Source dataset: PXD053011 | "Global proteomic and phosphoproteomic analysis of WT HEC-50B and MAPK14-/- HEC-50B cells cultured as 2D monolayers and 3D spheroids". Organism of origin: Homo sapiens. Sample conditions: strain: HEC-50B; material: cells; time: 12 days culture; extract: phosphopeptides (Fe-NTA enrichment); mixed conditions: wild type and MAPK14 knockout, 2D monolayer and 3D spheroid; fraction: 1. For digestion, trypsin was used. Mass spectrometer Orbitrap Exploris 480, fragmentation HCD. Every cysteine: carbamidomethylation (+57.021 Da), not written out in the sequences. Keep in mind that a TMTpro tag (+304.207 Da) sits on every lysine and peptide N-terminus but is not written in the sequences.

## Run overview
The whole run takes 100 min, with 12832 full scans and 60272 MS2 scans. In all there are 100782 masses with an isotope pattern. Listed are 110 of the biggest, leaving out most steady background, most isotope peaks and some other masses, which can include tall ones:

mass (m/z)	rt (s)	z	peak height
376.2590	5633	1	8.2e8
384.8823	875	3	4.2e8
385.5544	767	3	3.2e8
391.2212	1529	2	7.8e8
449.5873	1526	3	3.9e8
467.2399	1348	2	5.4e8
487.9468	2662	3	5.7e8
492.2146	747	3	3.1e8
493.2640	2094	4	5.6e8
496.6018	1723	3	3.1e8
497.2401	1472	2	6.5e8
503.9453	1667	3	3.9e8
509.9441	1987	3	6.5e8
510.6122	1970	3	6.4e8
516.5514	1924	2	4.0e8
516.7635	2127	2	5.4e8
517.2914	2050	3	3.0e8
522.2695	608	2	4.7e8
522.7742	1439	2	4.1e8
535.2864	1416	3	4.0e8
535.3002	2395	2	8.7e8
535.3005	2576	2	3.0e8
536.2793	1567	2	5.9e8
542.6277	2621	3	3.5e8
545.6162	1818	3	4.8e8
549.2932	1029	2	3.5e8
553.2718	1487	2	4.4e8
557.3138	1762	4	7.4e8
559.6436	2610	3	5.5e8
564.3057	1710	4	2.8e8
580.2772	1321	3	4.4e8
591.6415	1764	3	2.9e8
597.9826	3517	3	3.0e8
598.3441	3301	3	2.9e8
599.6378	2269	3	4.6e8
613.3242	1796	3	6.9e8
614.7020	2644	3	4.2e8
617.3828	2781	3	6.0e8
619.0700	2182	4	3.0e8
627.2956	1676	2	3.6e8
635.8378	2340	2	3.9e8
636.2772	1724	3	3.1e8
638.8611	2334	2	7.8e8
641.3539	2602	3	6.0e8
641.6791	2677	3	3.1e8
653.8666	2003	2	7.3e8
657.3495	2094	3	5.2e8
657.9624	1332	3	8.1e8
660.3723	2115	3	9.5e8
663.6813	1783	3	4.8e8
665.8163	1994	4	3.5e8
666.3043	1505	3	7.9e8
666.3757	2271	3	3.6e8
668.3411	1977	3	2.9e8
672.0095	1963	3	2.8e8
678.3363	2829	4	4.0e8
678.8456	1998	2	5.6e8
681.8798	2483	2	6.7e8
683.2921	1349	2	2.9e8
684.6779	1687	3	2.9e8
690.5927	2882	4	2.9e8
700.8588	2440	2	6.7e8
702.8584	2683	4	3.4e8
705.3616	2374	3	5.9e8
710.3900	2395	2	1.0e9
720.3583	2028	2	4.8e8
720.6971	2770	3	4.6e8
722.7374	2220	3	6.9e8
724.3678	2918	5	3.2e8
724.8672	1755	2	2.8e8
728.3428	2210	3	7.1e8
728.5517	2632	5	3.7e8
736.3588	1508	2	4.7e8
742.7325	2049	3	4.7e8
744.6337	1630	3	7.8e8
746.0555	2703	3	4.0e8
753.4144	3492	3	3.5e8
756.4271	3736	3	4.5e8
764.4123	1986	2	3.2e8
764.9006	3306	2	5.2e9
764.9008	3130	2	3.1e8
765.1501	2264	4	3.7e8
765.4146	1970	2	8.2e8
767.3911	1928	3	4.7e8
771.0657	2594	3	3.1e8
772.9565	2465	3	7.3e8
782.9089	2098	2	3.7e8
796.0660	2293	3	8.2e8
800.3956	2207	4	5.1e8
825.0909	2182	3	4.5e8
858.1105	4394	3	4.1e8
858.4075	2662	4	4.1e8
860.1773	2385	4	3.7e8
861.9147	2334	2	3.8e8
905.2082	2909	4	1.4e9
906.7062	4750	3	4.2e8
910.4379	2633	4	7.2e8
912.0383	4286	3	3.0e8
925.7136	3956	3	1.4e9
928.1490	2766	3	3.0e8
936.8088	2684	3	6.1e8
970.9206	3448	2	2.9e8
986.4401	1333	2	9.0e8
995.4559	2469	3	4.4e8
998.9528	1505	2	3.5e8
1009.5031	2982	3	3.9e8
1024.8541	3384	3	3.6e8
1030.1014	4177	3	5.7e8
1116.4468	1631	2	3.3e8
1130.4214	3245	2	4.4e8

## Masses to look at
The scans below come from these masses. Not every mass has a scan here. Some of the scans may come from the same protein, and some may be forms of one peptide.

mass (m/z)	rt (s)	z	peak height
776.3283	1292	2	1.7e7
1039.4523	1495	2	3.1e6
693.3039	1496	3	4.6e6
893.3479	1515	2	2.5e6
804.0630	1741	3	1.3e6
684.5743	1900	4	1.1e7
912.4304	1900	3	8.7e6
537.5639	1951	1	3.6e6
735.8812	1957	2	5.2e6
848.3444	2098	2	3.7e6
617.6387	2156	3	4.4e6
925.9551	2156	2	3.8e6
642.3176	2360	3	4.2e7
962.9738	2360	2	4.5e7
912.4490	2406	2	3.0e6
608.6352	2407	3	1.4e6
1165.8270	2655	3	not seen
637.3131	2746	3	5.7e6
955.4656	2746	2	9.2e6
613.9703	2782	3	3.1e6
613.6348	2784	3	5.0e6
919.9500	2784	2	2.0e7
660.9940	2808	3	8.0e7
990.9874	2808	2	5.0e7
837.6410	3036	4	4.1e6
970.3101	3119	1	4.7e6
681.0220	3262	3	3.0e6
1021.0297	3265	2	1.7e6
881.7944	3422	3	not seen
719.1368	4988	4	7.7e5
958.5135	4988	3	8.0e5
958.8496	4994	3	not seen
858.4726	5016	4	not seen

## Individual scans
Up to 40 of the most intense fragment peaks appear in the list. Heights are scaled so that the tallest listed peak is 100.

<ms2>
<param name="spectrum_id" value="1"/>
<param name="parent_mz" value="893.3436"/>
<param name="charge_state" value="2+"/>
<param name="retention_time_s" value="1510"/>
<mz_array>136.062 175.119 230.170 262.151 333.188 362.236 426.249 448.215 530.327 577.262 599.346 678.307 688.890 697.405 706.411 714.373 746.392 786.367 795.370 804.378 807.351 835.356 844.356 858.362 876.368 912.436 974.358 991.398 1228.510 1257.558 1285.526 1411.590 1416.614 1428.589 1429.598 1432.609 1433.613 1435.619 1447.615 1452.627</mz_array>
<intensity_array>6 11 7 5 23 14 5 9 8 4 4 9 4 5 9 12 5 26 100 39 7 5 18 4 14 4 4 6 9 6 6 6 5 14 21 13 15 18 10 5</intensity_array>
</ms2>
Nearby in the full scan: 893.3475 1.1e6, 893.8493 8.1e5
Peak labels: 175.119 y1 +R; 262.151 y2 +S; 333.188 y3 +A; 448.215 y4 +D; 577.262 y5 +E; 678.307 y6 +T; 807.351 y7 +E; 362.236 b1 +G; 530.327 b3 +PA; 876.368 y8-H3PO4; 991.398 y9-H3PO4; 599.346 b4-H3PO4; 714.373 b5-H3PO4; 844.356 parent-H3PO4 2+
ID: GPAS[+79.9663]DS[+79.9663]ETEDASR - 0.90
From: Protein IWS1 homolog (IWS1, Q96ST2)

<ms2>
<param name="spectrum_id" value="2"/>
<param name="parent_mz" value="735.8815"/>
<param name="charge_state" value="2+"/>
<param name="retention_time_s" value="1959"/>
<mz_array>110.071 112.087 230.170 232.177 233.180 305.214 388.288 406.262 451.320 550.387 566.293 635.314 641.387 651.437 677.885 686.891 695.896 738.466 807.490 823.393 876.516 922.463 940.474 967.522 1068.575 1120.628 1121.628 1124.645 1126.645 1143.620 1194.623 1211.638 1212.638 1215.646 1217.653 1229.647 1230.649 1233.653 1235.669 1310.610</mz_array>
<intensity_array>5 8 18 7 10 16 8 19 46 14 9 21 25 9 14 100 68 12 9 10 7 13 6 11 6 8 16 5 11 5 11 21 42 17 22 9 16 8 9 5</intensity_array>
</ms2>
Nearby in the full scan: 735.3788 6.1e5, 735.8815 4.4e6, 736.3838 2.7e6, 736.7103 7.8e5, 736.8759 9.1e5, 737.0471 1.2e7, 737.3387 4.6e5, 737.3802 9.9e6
Peak labels: 451.320 y1 +K; 550.387 y2 +V; 651.437 y3 +T; 738.466 y4 +S; 406.262 b1 +T; 566.293 b2 +C; 807.490 y5-H3PO4; 967.522 y6-H3PO4; 635.314 b3-H3PO4; 823.393 b5-H3PO4; 922.463 b6-H3PO4; 686.891 parent-H3PO4 2+; 305.214 cleaved tag
ID: TCS[+79.9663]STVK - 0.98
From: Protein mono-ADP-ribosyltransferase PARP8 (PARP8, Q8N3A8)

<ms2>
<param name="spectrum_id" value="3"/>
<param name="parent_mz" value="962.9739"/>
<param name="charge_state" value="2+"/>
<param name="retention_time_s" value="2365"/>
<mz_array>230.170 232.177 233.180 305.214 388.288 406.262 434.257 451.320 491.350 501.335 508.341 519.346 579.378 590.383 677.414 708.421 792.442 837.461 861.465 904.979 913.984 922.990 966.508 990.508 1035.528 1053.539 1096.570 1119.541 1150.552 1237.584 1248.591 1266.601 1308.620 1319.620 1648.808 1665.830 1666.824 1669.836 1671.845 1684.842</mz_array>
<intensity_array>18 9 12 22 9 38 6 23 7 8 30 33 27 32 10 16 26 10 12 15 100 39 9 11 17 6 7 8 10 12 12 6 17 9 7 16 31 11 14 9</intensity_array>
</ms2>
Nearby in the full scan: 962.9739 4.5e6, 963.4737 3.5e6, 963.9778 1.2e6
Peak labels: 451.320 y1 +K; 508.341 y2 +G; 579.378 y3 +A; 708.421 y4 +E; 837.461 y5 +E; 966.508 y6 +E; 406.262 b1 +T; 519.346 b2 +I; 590.383 b3 +A; 677.414 b4 +S; 792.442 b5 +D; 1035.528 y7-H3PO4; 1150.552 y8-H3PO4; 1237.584 y9-H3PO4; 1308.620 y10-H3PO4; 501.335 b2-H2O; 861.465 b6-H3PO4; 990.508 b7-H3PO4; 1119.541 b8-H3PO4; 1248.591 b9-H3PO4; 1319.620 b10-H3PO4; 491.350 a2; 913.984 parent-H3PO4 2+; 305.214 cleaved tag
ID: TIASDS[+79.9663]EEEAGK - 0.99
From: Protein IWS1 homolog (IWS1, Q96ST2)

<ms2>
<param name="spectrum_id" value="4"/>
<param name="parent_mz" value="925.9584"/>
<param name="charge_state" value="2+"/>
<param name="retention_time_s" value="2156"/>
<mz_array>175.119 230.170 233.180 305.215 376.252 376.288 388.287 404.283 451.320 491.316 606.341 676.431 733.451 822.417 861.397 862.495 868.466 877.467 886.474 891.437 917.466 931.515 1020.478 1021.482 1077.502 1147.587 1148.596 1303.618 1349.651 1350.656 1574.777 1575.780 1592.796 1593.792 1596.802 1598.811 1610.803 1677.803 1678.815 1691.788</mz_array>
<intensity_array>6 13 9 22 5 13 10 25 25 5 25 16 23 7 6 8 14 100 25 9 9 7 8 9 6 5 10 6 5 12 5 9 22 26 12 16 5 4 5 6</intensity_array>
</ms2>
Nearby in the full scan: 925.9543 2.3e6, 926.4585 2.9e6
Peak labels: 451.320 y1 +K; 676.431 y3 +PQ; 733.451 y4 +G; 862.495 y5 +E; 404.283 b1 +V; 491.316 b2 +S; 606.341 b3 +D; 822.417 b5 +SE; 931.515 y6-H3PO4; 1147.587 y8-H3PO4; 1349.651 y10-H3PO4; 891.437 b6-H3PO4; 1020.478 b7-H3PO4; 1077.502 b8-H3PO4; 376.288 a1; 305.215 cleaved tag; 1021.482 b7-H3PO4 13C
ID: VSDSES[+79.9663]EGPQK - 0.99
From: Protein IWS1 homolog (IWS1, Q96ST2)

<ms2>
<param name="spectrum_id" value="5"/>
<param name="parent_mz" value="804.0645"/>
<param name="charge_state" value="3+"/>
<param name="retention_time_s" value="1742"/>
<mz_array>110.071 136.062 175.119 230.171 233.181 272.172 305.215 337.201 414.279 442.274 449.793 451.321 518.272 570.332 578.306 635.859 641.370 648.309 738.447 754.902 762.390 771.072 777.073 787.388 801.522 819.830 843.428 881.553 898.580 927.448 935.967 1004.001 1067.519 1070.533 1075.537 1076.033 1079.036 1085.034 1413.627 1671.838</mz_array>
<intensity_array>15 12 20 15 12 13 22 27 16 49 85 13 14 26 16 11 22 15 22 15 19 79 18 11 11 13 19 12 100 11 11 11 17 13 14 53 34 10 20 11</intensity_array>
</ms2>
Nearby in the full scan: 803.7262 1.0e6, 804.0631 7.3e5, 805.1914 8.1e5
Peak labels: 175.119 y1 +R; 272.172 y2 +P; 801.522 y4 +PK; 898.580 y5 +P; 449.793 y5 2+; 635.859 y8 2+ +NEE; 442.274 b1 +H; 570.332 b2 +Q; 641.370 b3 +A; 843.428 b5 +SD; 881.553 y5-NH3; 1413.627 b10-H3PO4; 414.279 a1; 771.072 parent-H3PO4 3+; 110.071 Imm-H; 305.215 cleaved tag
ID: HQASDS[+79.9663]ENEEPPKPR isolated at M+1 - 0.95
From: Protein IWS1 homolog (IWS1, Q96ST2)

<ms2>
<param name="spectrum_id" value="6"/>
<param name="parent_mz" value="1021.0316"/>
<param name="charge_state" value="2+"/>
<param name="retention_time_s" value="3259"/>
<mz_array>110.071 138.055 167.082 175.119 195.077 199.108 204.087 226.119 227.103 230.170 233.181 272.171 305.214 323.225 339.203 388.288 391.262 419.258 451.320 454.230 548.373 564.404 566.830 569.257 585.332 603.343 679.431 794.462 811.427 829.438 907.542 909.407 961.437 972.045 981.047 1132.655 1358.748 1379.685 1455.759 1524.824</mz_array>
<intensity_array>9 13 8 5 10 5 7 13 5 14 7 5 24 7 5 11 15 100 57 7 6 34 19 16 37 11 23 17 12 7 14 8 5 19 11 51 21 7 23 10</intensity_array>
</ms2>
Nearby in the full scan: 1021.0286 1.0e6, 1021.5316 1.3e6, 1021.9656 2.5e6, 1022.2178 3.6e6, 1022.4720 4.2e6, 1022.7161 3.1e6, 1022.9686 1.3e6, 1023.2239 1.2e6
Peak labels: 451.320 y1 +K; 564.404 y2 +I; 679.431 y3 +D; 794.462 y4 +D; 907.542 y5 +L; 1132.655 y7 +PQ; 566.830 y7 2+; 1358.748 y9 +PE; 419.258 b1 +N; 909.407 b5; 1524.824 y11-H3PO4; 585.332 b3-H3PO4; 811.427 b5-H3PO4; 1379.685 b10-H3PO4; 391.262 a1; 972.045 parent-H3PO4 2+; 199.108 PE-CO internal; 226.119 PQ internal; 227.103 PE internal; 339.203 PQL internal; 454.230 PQLD internal; 569.257 PQLDD internal; 305.214 cleaved tag
ID: NPS[+79.9663]PEPQLDDIK - 0.99
From: ELL-associated factor 1 (EAF1, Q96JC9)

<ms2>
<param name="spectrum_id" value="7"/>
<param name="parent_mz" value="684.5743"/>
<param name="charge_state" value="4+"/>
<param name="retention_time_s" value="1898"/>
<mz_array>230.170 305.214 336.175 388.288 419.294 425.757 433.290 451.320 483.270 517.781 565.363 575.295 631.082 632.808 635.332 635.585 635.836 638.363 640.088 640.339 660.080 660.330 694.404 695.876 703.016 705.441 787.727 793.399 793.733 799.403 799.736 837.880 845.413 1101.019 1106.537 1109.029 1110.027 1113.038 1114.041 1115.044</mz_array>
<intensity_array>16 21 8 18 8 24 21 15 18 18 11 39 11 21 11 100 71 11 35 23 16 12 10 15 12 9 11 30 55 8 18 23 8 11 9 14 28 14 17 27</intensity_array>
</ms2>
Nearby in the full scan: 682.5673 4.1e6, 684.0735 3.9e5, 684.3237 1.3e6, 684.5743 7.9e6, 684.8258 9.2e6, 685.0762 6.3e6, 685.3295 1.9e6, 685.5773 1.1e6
Peak labels: 451.320 y1 +K; 565.363 y2 +N; 694.404 y3 +E; 425.757 y4 2+ +R; 483.270 y5 2+ +D; 433.290 b2 2+ +QK; 517.781 y6-H3PO4 2+; 575.295 y7-H3PO4 2+; 632.808 y8-H3PO4 2+; 638.363 b6-H3PO4 2+; 695.876 b7-H3PO4 2+; 660.080 parent-H3PO4 4+; 305.214 cleaved tag; 660.330 parent-H3PO4 4+ 13C
ID: QKPES[+79.9663]DDDS[+79.9663]DRENK - 0.99
From: Protein IWS1 homolog (IWS1, Q96ST2)

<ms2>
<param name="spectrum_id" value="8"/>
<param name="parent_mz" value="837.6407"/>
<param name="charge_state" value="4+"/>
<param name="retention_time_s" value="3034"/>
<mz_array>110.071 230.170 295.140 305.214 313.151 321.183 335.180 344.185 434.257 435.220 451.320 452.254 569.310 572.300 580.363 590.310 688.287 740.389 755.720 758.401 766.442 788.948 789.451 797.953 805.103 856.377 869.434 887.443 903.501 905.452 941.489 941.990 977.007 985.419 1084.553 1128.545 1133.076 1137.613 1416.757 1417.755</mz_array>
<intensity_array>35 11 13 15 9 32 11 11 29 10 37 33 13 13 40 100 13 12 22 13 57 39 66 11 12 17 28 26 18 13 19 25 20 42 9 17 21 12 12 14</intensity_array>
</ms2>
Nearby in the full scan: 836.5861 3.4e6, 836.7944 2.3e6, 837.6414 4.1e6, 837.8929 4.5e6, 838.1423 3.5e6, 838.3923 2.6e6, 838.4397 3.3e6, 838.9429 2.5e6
Peak labels: 451.320 y1 +K; 580.363 y2 +E; 766.442 y3 +W; 903.501 y4 +H; 452.254 y4 2+; 1137.613 y6 +PH; 569.310 y6 2+; 434.257 b1 +E; 688.287 b3 +SS[+79.9663]; 856.377 b5 +PA; 985.419 b6 +E; 941.489 y13-H3PO4 2+; 977.007 y14-H3PO4 2+; 1084.553 y16-H3PO4 2+; 1133.076 y17-H3PO4 2+; 590.310 b3-H3PO4; 758.401 b5-H3PO4; 887.443 b6-H3PO4; 295.140 PSQ-H2O internal; 313.151 PSQ internal; 110.071 Imm-H; 305.214 cleaved tag; 941.990 y13-H3PO4 2+ 13C
ID: ESS[+79.9663]PAEPSQAGAYDRLS[+79.9663]PHHWEK - 0.70 or ES[+79.9663]SPAEPSQAGAYDRLS[+79.9663]PHHWEK - 0.25
The peaks do not settle the modification site.
From: Zinc finger protein 174 (ZNF174, Q15697)

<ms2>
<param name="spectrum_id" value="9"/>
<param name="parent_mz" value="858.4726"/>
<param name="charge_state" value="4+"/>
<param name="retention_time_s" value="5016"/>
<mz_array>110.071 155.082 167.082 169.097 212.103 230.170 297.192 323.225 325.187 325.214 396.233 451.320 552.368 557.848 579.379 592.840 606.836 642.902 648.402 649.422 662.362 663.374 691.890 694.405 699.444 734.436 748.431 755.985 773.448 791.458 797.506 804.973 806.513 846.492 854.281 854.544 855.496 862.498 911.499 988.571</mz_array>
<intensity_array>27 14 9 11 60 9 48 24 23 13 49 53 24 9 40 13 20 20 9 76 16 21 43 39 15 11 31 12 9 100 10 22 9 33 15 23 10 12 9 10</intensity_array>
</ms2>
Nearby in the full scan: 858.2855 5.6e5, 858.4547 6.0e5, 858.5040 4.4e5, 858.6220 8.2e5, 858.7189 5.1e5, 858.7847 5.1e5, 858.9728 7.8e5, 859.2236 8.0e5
Peak labels: 451.320 y1 +K; 579.379 y3 +GA; 606.836 b8 2+; 663.374 b9 2+ +I; 691.890 b10 2+ +G; 748.431 b11 2+ +I; 804.973 b12 2+ +L; 855.496 b13 2+ +T; 773.448 y5-NH3; 557.848 b8-H3PO4 2+; 642.902 b10-H3PO4 2+; 699.444 b11-H3PO4 2+; 755.985 b12-H3PO4 2+; 806.513 b13-H3PO4 2+; 846.492 b13-H2O 2+
ID: RLSLTS[+79.9663]GLIGILTPSSSSSSQLAPNGAK - 0.55 or RLSLT[+79.9663]SGLIGILTPSSSSSSQLAPNGAK - 0.20 or RLS[+79.9663]LTSGLIGILTPSSSSSSQLAPNGAK - 0.15
The peaks do not settle the modification site.
From: Protein mono-ADP-ribosyltransferase PARP8 (PARP8, Q8N3A8)

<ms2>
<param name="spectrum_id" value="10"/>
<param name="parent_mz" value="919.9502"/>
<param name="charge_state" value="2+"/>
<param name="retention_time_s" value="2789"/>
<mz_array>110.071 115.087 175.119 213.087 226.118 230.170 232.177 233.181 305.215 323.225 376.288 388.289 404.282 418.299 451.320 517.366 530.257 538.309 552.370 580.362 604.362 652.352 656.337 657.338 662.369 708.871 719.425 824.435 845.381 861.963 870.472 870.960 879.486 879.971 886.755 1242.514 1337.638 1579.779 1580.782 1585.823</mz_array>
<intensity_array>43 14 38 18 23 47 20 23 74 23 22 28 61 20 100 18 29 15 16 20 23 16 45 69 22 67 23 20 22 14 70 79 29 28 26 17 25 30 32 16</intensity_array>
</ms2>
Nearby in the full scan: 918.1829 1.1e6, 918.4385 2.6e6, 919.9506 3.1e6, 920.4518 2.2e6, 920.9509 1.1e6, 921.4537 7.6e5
Peak labels: 451.320 y1 +K; 580.362 y2 +E; 824.435 y4 +DE; 404.282 b1 +V; 517.366 b2 +L; 719.425 b4 +SD; 1337.638 y9-H3PO4; 376.288 a1; 870.960 parent-H3PO4 2+; 305.215 cleaved tag
ID: VLSDS[+79.9663]EDEEK - 0.95
From: Protein IWS1 homolog (IWS1, Q96ST2) (or a close relative)

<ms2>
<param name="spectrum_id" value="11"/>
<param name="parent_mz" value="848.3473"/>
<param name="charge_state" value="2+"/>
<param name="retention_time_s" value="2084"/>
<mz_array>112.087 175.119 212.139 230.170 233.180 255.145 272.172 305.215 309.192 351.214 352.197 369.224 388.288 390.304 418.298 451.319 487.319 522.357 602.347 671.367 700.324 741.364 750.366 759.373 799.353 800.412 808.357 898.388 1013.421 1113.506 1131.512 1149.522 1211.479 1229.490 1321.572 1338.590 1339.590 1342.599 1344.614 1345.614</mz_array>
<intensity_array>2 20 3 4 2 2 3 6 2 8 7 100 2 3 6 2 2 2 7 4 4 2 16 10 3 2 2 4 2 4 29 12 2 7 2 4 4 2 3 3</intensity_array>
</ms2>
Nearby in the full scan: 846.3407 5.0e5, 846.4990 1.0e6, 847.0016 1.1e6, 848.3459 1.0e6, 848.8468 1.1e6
Peak labels: 175.119 y1 +R; 272.172 y2 +P; 369.224 y3 +P; 418.298 b1 +I; 700.324 b3 +S[+79.9663]D; 255.145 y2-NH3; 351.214 y3-H2O; 352.197 y3-NH3; 1013.421 y9-H3PO4; 487.319 b2-H3PO4; 602.347 b3-H3PO4; 898.388 b5-H3PO4; 1229.490 b8-H3PO4; 390.304 a1; 799.353 parent-H3PO4 2+; 112.087 Imm-R-NH3; 305.215 cleaved tag
ID: IS[+79.9663]DS[+79.9663]ESEDPPR - 0.50 or IS[+79.9663]DSES[+79.9663]EDPPR - 0.45
The peaks do not settle the modification site.
From: Protein IWS1 homolog (IWS1, Q96ST2)

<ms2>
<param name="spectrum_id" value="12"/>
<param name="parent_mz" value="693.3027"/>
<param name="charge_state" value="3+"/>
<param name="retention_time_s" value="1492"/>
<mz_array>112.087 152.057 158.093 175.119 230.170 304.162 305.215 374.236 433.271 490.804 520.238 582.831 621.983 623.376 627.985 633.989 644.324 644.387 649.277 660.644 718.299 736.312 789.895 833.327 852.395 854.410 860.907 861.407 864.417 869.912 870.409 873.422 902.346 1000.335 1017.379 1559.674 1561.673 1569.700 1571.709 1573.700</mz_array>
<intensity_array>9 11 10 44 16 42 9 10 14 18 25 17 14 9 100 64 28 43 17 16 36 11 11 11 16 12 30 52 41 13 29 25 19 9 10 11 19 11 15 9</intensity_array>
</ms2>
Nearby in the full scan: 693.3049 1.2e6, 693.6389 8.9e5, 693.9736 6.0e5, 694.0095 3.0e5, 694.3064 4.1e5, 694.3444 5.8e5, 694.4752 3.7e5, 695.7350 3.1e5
Peak labels: 175.119 y1 +R; 304.162 y2 +E; 520.238 y4 +SE; 649.277 y5 +E; 433.271 b1 +Q; 490.804 b3 2+ +KD; 158.093 y1-NH3; 718.299 y6-H3PO4; 833.327 y7-H3PO4; 582.831 b5-H3PO4 2+; 660.644 parent-H3PO4 3+; 112.087 Imm-R-NH3; 305.215 cleaved tag
ID: QKDS[+79.9663]DS[+79.9663]ESEER - 0.99
From: Protein IWS1 homolog (IWS1, Q96ST2)

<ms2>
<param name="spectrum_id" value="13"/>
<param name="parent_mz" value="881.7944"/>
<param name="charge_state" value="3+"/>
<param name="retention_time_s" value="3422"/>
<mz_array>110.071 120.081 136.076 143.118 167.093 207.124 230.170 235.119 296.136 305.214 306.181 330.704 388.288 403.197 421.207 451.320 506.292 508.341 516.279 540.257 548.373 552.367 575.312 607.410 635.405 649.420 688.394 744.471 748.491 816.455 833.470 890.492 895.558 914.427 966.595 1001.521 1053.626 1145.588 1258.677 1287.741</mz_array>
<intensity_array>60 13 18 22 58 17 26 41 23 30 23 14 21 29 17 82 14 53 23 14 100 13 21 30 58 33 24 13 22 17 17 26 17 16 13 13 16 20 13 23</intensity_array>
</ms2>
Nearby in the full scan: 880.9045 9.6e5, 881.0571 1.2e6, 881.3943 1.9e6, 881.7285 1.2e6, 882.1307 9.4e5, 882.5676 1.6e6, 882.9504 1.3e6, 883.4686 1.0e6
Peak labels: 451.320 y1 +K; 548.373 y2 +P; 635.405 y3 +S; 748.491 y4 +I; 895.558 y5 +F; 966.595 y6 +A; 1053.626 y7 +S; 1287.741 y9 +PH; 506.292 b2 +SN; 914.427 b5 +S[+79.9663]LQ; 575.312 b3-H3PO4; 688.394 b4-H3PO4; 816.455 b5-H3PO4; 1145.588 b8-H3PO4; 1258.677 b9-H3PO4; 207.124 PH-CO internal; 235.119 PH internal; 296.136 HSA internal; 540.257 PHSAF internal; 110.071 Imm-H; 120.081 Imm-F; 305.214 cleaved tag
ID: SNS[+79.9663]LQNTNIPHSAFISPK - 0.90 or S[+79.9663]NSLQNTNIPHSAFISPK - 0.05
The peaks do not settle the modification site.
From: Homeodomain-interacting protein kinase 3 (HIPK3, Q9H422)

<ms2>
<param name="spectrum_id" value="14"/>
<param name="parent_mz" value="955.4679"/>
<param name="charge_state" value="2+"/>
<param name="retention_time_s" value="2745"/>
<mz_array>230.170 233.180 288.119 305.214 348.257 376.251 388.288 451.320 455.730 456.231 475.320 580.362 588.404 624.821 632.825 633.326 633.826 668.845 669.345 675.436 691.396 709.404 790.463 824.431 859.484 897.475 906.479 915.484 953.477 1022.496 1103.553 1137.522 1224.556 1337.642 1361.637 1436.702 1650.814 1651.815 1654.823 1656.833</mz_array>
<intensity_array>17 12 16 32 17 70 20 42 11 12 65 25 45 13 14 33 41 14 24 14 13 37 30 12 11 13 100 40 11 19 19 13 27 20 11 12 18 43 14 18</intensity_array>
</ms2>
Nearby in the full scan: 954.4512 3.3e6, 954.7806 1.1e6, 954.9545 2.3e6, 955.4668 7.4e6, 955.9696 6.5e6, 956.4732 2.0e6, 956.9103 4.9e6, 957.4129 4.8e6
Against scan 10, the neutral mass is about 71.04 Da heavier. Recurring here: scan 10's y1, y2 and y4. Moved by the same mass: scan 10's b1 to 475.320 (b2 here), b2 to 588.404 (b3 here), b4 to 790.463 (b5 here).
Peak labels: 451.320 y1 +K; 580.362 y2 +E; 709.404 y3 +E; 824.431 y4 +D; 953.477 y5 +E; 376.251 b1 +A; 475.320 b2 +V; 588.404 b3 +L; 675.436 b4 +S; 790.463 b5 +D; 691.396 y3-H2O; 1022.496 y6-H3PO4; 1137.522 y7-H3PO4; 1224.556 y8-H3PO4; 1337.642 y9-H3PO4; 1436.702 y10-H3PO4; 859.484 b6-H3PO4; 1103.553 b8-H3PO4; 1361.637 b10-H3PO4; 348.257 a1; 906.479 parent-H3PO4 2+; 305.214 cleaved tag
ID: AVLSDS[+79.9663]EDEEK - 0.99
From: Protein IWS1 homolog (IWS1, Q96ST2)

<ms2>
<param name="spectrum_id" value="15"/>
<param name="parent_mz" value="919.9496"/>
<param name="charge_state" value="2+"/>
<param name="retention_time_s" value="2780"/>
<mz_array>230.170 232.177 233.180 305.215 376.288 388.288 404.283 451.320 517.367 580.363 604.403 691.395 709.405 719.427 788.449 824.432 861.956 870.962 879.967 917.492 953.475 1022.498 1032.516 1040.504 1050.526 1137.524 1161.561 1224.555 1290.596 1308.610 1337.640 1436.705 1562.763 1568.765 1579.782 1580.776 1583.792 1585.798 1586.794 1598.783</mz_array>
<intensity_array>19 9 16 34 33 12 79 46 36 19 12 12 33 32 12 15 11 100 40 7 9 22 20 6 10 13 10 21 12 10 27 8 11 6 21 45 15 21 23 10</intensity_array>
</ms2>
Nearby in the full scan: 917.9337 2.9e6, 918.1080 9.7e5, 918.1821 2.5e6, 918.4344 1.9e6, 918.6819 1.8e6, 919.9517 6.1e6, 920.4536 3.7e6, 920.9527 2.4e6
Same precursor as scan 10 and at about the same time. Shared peaks include scan 10's b1, b2, b4, y1, y2 and y4.
Peak labels: 451.320 y1 +K; 580.363 y2 +E; 709.405 y3 +E; 824.432 y4 +D; 953.475 y5 +E; 404.283 b1 +V; 517.367 b2 +L; 604.403 b3 +S; 719.427 b4 +D; 691.395 y3-H2O; 1022.498 y6-H3PO4; 1137.524 y7-H3PO4; 1224.555 y8-H3PO4; 1337.640 y9-H3PO4; 788.449 b5-H3PO4; 917.492 b6-H3PO4; 1032.516 b7-H3PO4; 1161.561 b8-H3PO4; 1290.596 b9-H3PO4; 376.288 a1; 870.962 parent-H3PO4 2+; 305.215 cleaved tag
ID: VLSDS[+79.9663]EDEEK - 0.99
From: Protein IWS1 homolog (IWS1, Q96ST2) (or a close relative)

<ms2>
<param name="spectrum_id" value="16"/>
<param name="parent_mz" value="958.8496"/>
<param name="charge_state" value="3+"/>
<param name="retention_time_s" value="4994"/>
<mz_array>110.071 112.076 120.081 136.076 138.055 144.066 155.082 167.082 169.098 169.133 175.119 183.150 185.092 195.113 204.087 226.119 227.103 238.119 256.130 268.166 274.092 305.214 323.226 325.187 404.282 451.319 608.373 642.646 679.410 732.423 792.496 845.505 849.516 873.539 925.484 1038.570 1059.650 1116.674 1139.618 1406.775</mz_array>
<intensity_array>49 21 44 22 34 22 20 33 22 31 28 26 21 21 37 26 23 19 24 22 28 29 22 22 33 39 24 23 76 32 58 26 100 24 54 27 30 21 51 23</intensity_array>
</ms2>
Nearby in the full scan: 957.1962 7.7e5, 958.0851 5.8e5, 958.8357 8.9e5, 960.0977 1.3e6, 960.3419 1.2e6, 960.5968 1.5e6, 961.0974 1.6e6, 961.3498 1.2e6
Peak labels: 175.119 y1 +R; 925.484 y9; 1038.570 y10 +L; 1139.618 y11 +T; 1406.775 y14 +PGL; 404.282 b1 +V; 608.373 b3 +FG; 679.410 b4 +A; 792.496 b5 +L; 849.516 b6 +G; 1059.650 b8 +PI; 1116.674 b9 +G; 155.082 GP internal; 167.082 PS-H2O internal; 185.092 PS internal; 268.166 LGP internal; 325.187 GPIG internal; 110.071 Imm-H; 120.081 Imm-F; 305.214 cleaved tag
ID: VFGALGPIGPSS[+79.9663]PGLTLGGLAVSEHR isolated at M+1 - 0.75 or VFGALGPIGPS[+79.9663]SPGLTLGGLAVSEHR isolated at M+1 - 0.15
The peaks do not settle the modification site.
From: Prostate tumor-overexpressed gene 1 protein (PTOV1, Q86YD1)

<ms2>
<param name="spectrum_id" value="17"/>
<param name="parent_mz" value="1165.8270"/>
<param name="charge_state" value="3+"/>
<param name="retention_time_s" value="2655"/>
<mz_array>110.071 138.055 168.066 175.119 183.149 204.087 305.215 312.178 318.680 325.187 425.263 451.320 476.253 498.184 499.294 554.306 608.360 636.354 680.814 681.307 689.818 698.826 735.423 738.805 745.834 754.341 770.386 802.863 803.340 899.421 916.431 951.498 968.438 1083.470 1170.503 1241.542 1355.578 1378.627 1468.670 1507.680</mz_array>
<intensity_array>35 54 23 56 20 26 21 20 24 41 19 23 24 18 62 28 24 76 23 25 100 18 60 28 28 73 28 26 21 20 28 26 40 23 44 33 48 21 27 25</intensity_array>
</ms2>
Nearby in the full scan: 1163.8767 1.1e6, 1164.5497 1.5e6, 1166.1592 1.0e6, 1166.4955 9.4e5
Peak labels: 175.119 y1 +R; 312.178 y2 +H; 425.263 y3 +L; 554.306 y4 +E; 770.386 y6 +SE; 899.421 y7 +E; 499.294 b2 +GH; 636.354 b3 +H; 318.680 b3 2+; 735.423 b4 +V; 951.498 b6 +TD; 476.253 b6 2+; 738.805 b10 2+; 803.340 b11 2+ +E; 968.438 y8-H3PO4; 1083.470 y9-H3PO4; 1170.503 y10-H3PO4; 1241.542 y11-H3PO4; 1355.578 y12-H3PO4; 1468.670 y13-H3PO4; 1378.627 b10-H3PO4; 689.818 b10-H3PO4 2+; 1507.680 b11-H3PO4; 754.341 b11-H3PO4 2+; 802.863 b12-H3PO4 2+; 916.431 b14-H3PO4 2+; 608.360 a3; 325.187 PLN internal; 110.071 Imm-H; 305.215 cleaved tag
ID: GHHVTDS[+79.9663]ENDEPLNLNASDS[+79.9663]ESEELHR - 0.98
From: Protein IWS1 homolog (IWS1, Q96ST2)

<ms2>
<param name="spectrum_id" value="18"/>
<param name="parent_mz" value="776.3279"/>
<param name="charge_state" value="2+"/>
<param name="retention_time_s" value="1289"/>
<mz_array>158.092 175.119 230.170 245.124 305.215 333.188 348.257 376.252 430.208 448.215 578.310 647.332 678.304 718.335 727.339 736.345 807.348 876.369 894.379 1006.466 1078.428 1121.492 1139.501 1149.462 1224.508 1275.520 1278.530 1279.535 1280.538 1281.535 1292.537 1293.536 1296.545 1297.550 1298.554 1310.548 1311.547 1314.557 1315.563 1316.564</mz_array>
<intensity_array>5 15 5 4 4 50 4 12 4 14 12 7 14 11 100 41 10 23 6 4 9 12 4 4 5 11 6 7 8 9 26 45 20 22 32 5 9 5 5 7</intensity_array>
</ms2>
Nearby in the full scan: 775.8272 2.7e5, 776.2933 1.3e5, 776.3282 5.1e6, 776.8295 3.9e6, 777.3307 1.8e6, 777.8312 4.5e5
Compared with scan 1, the neutral mass is about 234.03 Da lighter. The peaks in common include scan 1's y1, y3, y4, y6 and y7.
Peak labels: 175.119 y1 +R; 333.188 y3 +AS; 448.215 y4 +D; 678.304 y6 +TE; 807.348 y7 +E; 376.252 b1 +A; 578.310 b3 +SD; 158.092 y1-NH3; 245.124 y2-NH3; 430.208 y4-H2O; 876.369 y8-H3PO4; 1078.428 y10-H3PO4; 647.332 b4-H3PO4; 1006.466 b7-H3PO4; 1121.492 b8-H3PO4; 348.257 a1; 727.339 parent-H3PO4 2+; 305.215 cleaved tag
ID: ASDS[+79.9663]ETEDASR - 0.98
From: Protein IWS1 homolog (IWS1, Q96ST2)

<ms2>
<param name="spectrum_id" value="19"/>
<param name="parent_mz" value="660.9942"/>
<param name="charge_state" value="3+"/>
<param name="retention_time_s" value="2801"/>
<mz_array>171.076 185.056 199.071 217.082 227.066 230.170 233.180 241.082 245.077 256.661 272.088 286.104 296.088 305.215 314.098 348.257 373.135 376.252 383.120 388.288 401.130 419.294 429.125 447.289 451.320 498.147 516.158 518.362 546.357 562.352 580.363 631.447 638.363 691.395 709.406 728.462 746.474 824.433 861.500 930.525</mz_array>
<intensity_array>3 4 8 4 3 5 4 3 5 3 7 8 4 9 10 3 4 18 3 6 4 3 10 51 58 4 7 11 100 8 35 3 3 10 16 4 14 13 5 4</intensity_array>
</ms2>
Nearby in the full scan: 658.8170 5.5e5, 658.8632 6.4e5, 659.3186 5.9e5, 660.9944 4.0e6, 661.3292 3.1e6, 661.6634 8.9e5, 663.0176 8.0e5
Relative to scan 14, the neutral mass is about 71.04 Da heavier. The peaks in common include that scan's b1, y1, y2, y3 and y4. Shifted by that mass: scan 14's b2 to 546.357 (b3 here), b4 to 746.474 (b5 here), b5 to 861.500 (b6 here).
Peak labels: 451.320 y1 +K; 580.363 y2 +E; 709.406 y3 +E; 824.433 y4 +D; 376.252 b1 +A; 447.289 b2 +A; 546.357 b3 +V; 746.474 b5 +LS; 861.500 b6 +D; 562.352 y2-H2O; 691.395 y3-H2O; 728.462 b5-H2O; 930.525 b7-H3PO4; 348.257 a1; 419.294 a2; 518.362 a3; 217.082 ED-CO internal; 227.066 ED-H2O internal; 245.077 ED internal; 305.215 cleaved tag
ID: AAVLSDS[+79.9663]EDEEK - 0.99
From: Protein IWS1 homolog (IWS1, Q96ST2)

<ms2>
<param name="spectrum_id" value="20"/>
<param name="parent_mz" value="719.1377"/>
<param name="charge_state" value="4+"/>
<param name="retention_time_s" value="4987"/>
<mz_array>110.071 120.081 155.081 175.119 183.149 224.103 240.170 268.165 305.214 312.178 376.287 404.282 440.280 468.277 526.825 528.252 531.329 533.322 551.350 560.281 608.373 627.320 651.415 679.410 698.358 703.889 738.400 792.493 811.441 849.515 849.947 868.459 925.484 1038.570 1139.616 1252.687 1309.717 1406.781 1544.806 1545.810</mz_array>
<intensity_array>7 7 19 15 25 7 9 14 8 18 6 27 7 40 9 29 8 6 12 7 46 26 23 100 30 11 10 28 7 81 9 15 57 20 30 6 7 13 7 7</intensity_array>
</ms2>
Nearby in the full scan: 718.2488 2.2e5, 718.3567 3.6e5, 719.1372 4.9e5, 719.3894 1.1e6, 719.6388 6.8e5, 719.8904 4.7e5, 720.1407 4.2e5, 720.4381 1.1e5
Peak labels: 175.119 y1 +R; 312.178 y2 +H; 528.252 y4 +SE; 627.320 y5 +V; 698.358 y6 +A; 811.441 y7 +L; 868.459 y8 +G; 925.484 y9 +G; 1038.570 y10 +L; 1139.616 y11 +T; 1309.717 y13 +GL; 1406.781 y14 +P; 703.889 y14 2+; 404.282 b1 +V; 551.350 b2 +F; 608.373 b3 +G; 679.410 b4 +A; 792.493 b5 +L; 849.515 b6 +G; 738.400 y15-H3PO4 2+; 376.287 a1; 651.415 a4; 155.081 GP internal; 268.165 LGP internal; 110.071 Imm-H; 120.081 Imm-F; 305.214 cleaved tag
ID: VFGALGPIGPSS[+79.9663]PGLTLGGLAVSEHR - 0.95
From: Prostate tumor-overexpressed gene 1 protein (PTOV1, Q86YD1)

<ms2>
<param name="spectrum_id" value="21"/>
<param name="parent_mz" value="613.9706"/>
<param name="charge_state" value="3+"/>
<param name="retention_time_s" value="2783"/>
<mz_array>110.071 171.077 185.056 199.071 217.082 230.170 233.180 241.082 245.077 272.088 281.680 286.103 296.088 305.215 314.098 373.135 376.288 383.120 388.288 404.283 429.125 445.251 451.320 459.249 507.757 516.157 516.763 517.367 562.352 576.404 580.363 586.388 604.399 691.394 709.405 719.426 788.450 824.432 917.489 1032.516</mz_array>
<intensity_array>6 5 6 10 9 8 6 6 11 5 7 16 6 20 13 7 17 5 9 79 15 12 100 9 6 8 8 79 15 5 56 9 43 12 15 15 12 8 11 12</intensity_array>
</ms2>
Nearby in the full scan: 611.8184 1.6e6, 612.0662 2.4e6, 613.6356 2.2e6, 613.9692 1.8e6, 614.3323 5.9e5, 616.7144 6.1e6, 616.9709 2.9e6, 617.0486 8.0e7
Peak labels: 451.320 y1 +K; 580.363 y2 +E; 709.405 y3 +E; 824.432 y4 +D; 404.283 b1 +V; 517.367 b2 +L; 604.399 b3 +S; 719.426 b4 +D; 562.352 y2-H2O; 281.680 y2-H2O 2+; 691.394 y3-H2O; 586.388 b3-H2O; 788.450 b5-H3PO4; 917.489 b6-H3PO4; 1032.516 b7-H3PO4; 376.288 a1; 576.404 a3; 217.082 ED-CO internal; 245.077 ED internal; 305.215 cleaved tag
ID: VLSDS[+79.9663]EDEEK isolated at M+1 - 0.99
From: Protein IWS1 homolog (IWS1, Q96ST2) (or a close relative)

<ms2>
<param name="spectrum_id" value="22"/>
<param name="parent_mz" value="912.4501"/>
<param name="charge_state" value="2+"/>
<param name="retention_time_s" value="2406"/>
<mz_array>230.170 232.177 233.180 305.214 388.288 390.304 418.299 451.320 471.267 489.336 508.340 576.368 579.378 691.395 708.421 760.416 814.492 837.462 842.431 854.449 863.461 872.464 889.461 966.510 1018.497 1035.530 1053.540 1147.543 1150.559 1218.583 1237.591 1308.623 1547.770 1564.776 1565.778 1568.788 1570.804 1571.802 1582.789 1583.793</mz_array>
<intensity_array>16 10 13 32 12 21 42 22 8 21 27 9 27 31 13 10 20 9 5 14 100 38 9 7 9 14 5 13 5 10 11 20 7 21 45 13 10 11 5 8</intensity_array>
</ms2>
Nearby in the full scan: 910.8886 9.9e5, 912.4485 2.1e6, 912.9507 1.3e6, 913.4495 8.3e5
Against scan 3, the neutral mass is about 101.05 Da lighter. Recurring here: that scan's y1, y2, y3, y4, y5 and y6. Shifted by that mass: that scan's b2 to 418.299 (b1 here), b3 to 489.336 (b2 here), b4 to 576.368 (b3 here), b5 to 691.395 (b4 here).
Peak labels: 451.320 y1 +K; 508.340 y2 +G; 579.378 y3 +A; 708.421 y4 +E; 837.462 y5 +E; 966.510 y6 +E; 418.299 b1 +I; 489.336 b2 +A; 576.368 b3 +S; 691.395 b4 +D; 1035.530 y7-H3PO4; 1150.559 y8-H3PO4; 1237.591 y9-H3PO4; 1308.623 y10-H3PO4; 760.416 b5-H3PO4; 889.461 b6-H3PO4; 1018.497 b7-H3PO4; 1147.543 b8-H3PO4; 1218.583 b9-H3PO4; 390.304 a1; 863.461 parent-H3PO4 2+; 305.214 cleaved tag
ID: IASDS[+79.9663]EEEAGK - 0.99
From: Protein IWS1 homolog (IWS1, Q96ST2)

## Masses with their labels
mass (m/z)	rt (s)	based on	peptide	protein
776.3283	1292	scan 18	ASDS[+79.9663]ETEDASR	IWS1
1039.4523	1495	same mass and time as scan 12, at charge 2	QKDS[+79.9663]DS[+79.9663]ESEER	IWS1
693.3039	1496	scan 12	QKDS[+79.9663]DS[+79.9663]ESEER	IWS1
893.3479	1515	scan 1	GPAS[+79.9663]DS[+79.9663]ETEDASR	IWS1
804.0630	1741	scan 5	HQASDS[+79.9663]ENEEPPKPR isolated at M+1	IWS1
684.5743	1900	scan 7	QKPES[+79.9663]DDDS[+79.9663]DRENK	IWS1
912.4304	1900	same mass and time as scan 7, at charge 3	QKPES[+79.9663]DDDS[+79.9663]DRENK	IWS1
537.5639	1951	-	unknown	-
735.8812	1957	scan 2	TCS[+79.9663]STVK	PARP8
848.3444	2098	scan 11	IS[+79.9663]DS[+79.9663]ESEDPPR (site uncertain)	IWS1
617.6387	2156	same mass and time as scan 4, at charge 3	VSDSES[+79.9663]EGPQK	IWS1
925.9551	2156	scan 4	VSDSES[+79.9663]EGPQK	IWS1
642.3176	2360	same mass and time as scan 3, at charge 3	TIASDS[+79.9663]EEEAGK	IWS1
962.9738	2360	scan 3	TIASDS[+79.9663]EEEAGK	IWS1
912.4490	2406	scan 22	IASDS[+79.9663]EEEAGK	IWS1
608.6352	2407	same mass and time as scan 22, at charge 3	IASDS[+79.9663]EEEAGK	IWS1
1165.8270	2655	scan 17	GHHVTDS[+79.9663]ENDEPLNLNASDS[+79.9663]ESEELHR	IWS1
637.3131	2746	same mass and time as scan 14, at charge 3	AVLSDS[+79.9663]EDEEK	IWS1
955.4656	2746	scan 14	AVLSDS[+79.9663]EDEEK	IWS1
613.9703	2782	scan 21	VLSDS[+79.9663]EDEEK isolated at M+1	IWS1 (or a close relative)
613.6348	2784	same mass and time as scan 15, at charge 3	VLSDS[+79.9663]EDEEK	IWS1 (or a close relative)
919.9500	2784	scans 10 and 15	VLSDS[+79.9663]EDEEK	IWS1 (or a close relative)
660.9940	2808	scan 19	AAVLSDS[+79.9663]EDEEK	IWS1
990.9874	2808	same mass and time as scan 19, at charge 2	AAVLSDS[+79.9663]EDEEK	IWS1
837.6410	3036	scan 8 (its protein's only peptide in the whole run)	ESS[+79.9663]PAEPSQAGAYDRLS[+79.9663]PHHWEK (site uncertain)	ZNF174 (rests on one peptide)
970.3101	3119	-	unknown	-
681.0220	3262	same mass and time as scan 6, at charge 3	NPS[+79.9663]PEPQLDDIK	EAF1
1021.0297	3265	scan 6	NPS[+79.9663]PEPQLDDIK	EAF1
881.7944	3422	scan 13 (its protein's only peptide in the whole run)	SNS[+79.9663]LQNTNIPHSAFISPK (site uncertain)	HIPK3 (rests on one peptide)
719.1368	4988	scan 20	VFGALGPIGPSS[+79.9663]PGLTLGGLAVSEHR	PTOV1
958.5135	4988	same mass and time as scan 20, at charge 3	VFGALGPIGPSS[+79.9663]PGLTLGGLAVSEHR	PTOV1
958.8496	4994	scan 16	VFGALGPIGPSS[+79.9663]PGLTLGGLAVSEHR isolated at M+1 (site uncertain)	PTOV1
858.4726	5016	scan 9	RLSLTS[+79.9663]GLIGILTPSSSSSSQLAPNGAK (site uncertain)	PARP8

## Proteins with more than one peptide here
- Scans 1, 3, 4, 5, 7, 10, 11, 12, 14, 15, 17, 18, 19, 21 and 22: 13 peptides of Protein IWS1 homolog (IWS1, Q96ST2). These scans cover residues 63-100, 193-207, 247-257, 299-322, 325-338, 394-405 and 435-446 of its 819 residues. 1 of the peptides could also come from a close relative.
- Scans 2 and 9: 2 peptides of Protein mono-ADP-ribosyltransferase PARP8 (PARP8, Q8N3A8). These scans cover residues 321-327 and 454-481 of its 854 residues.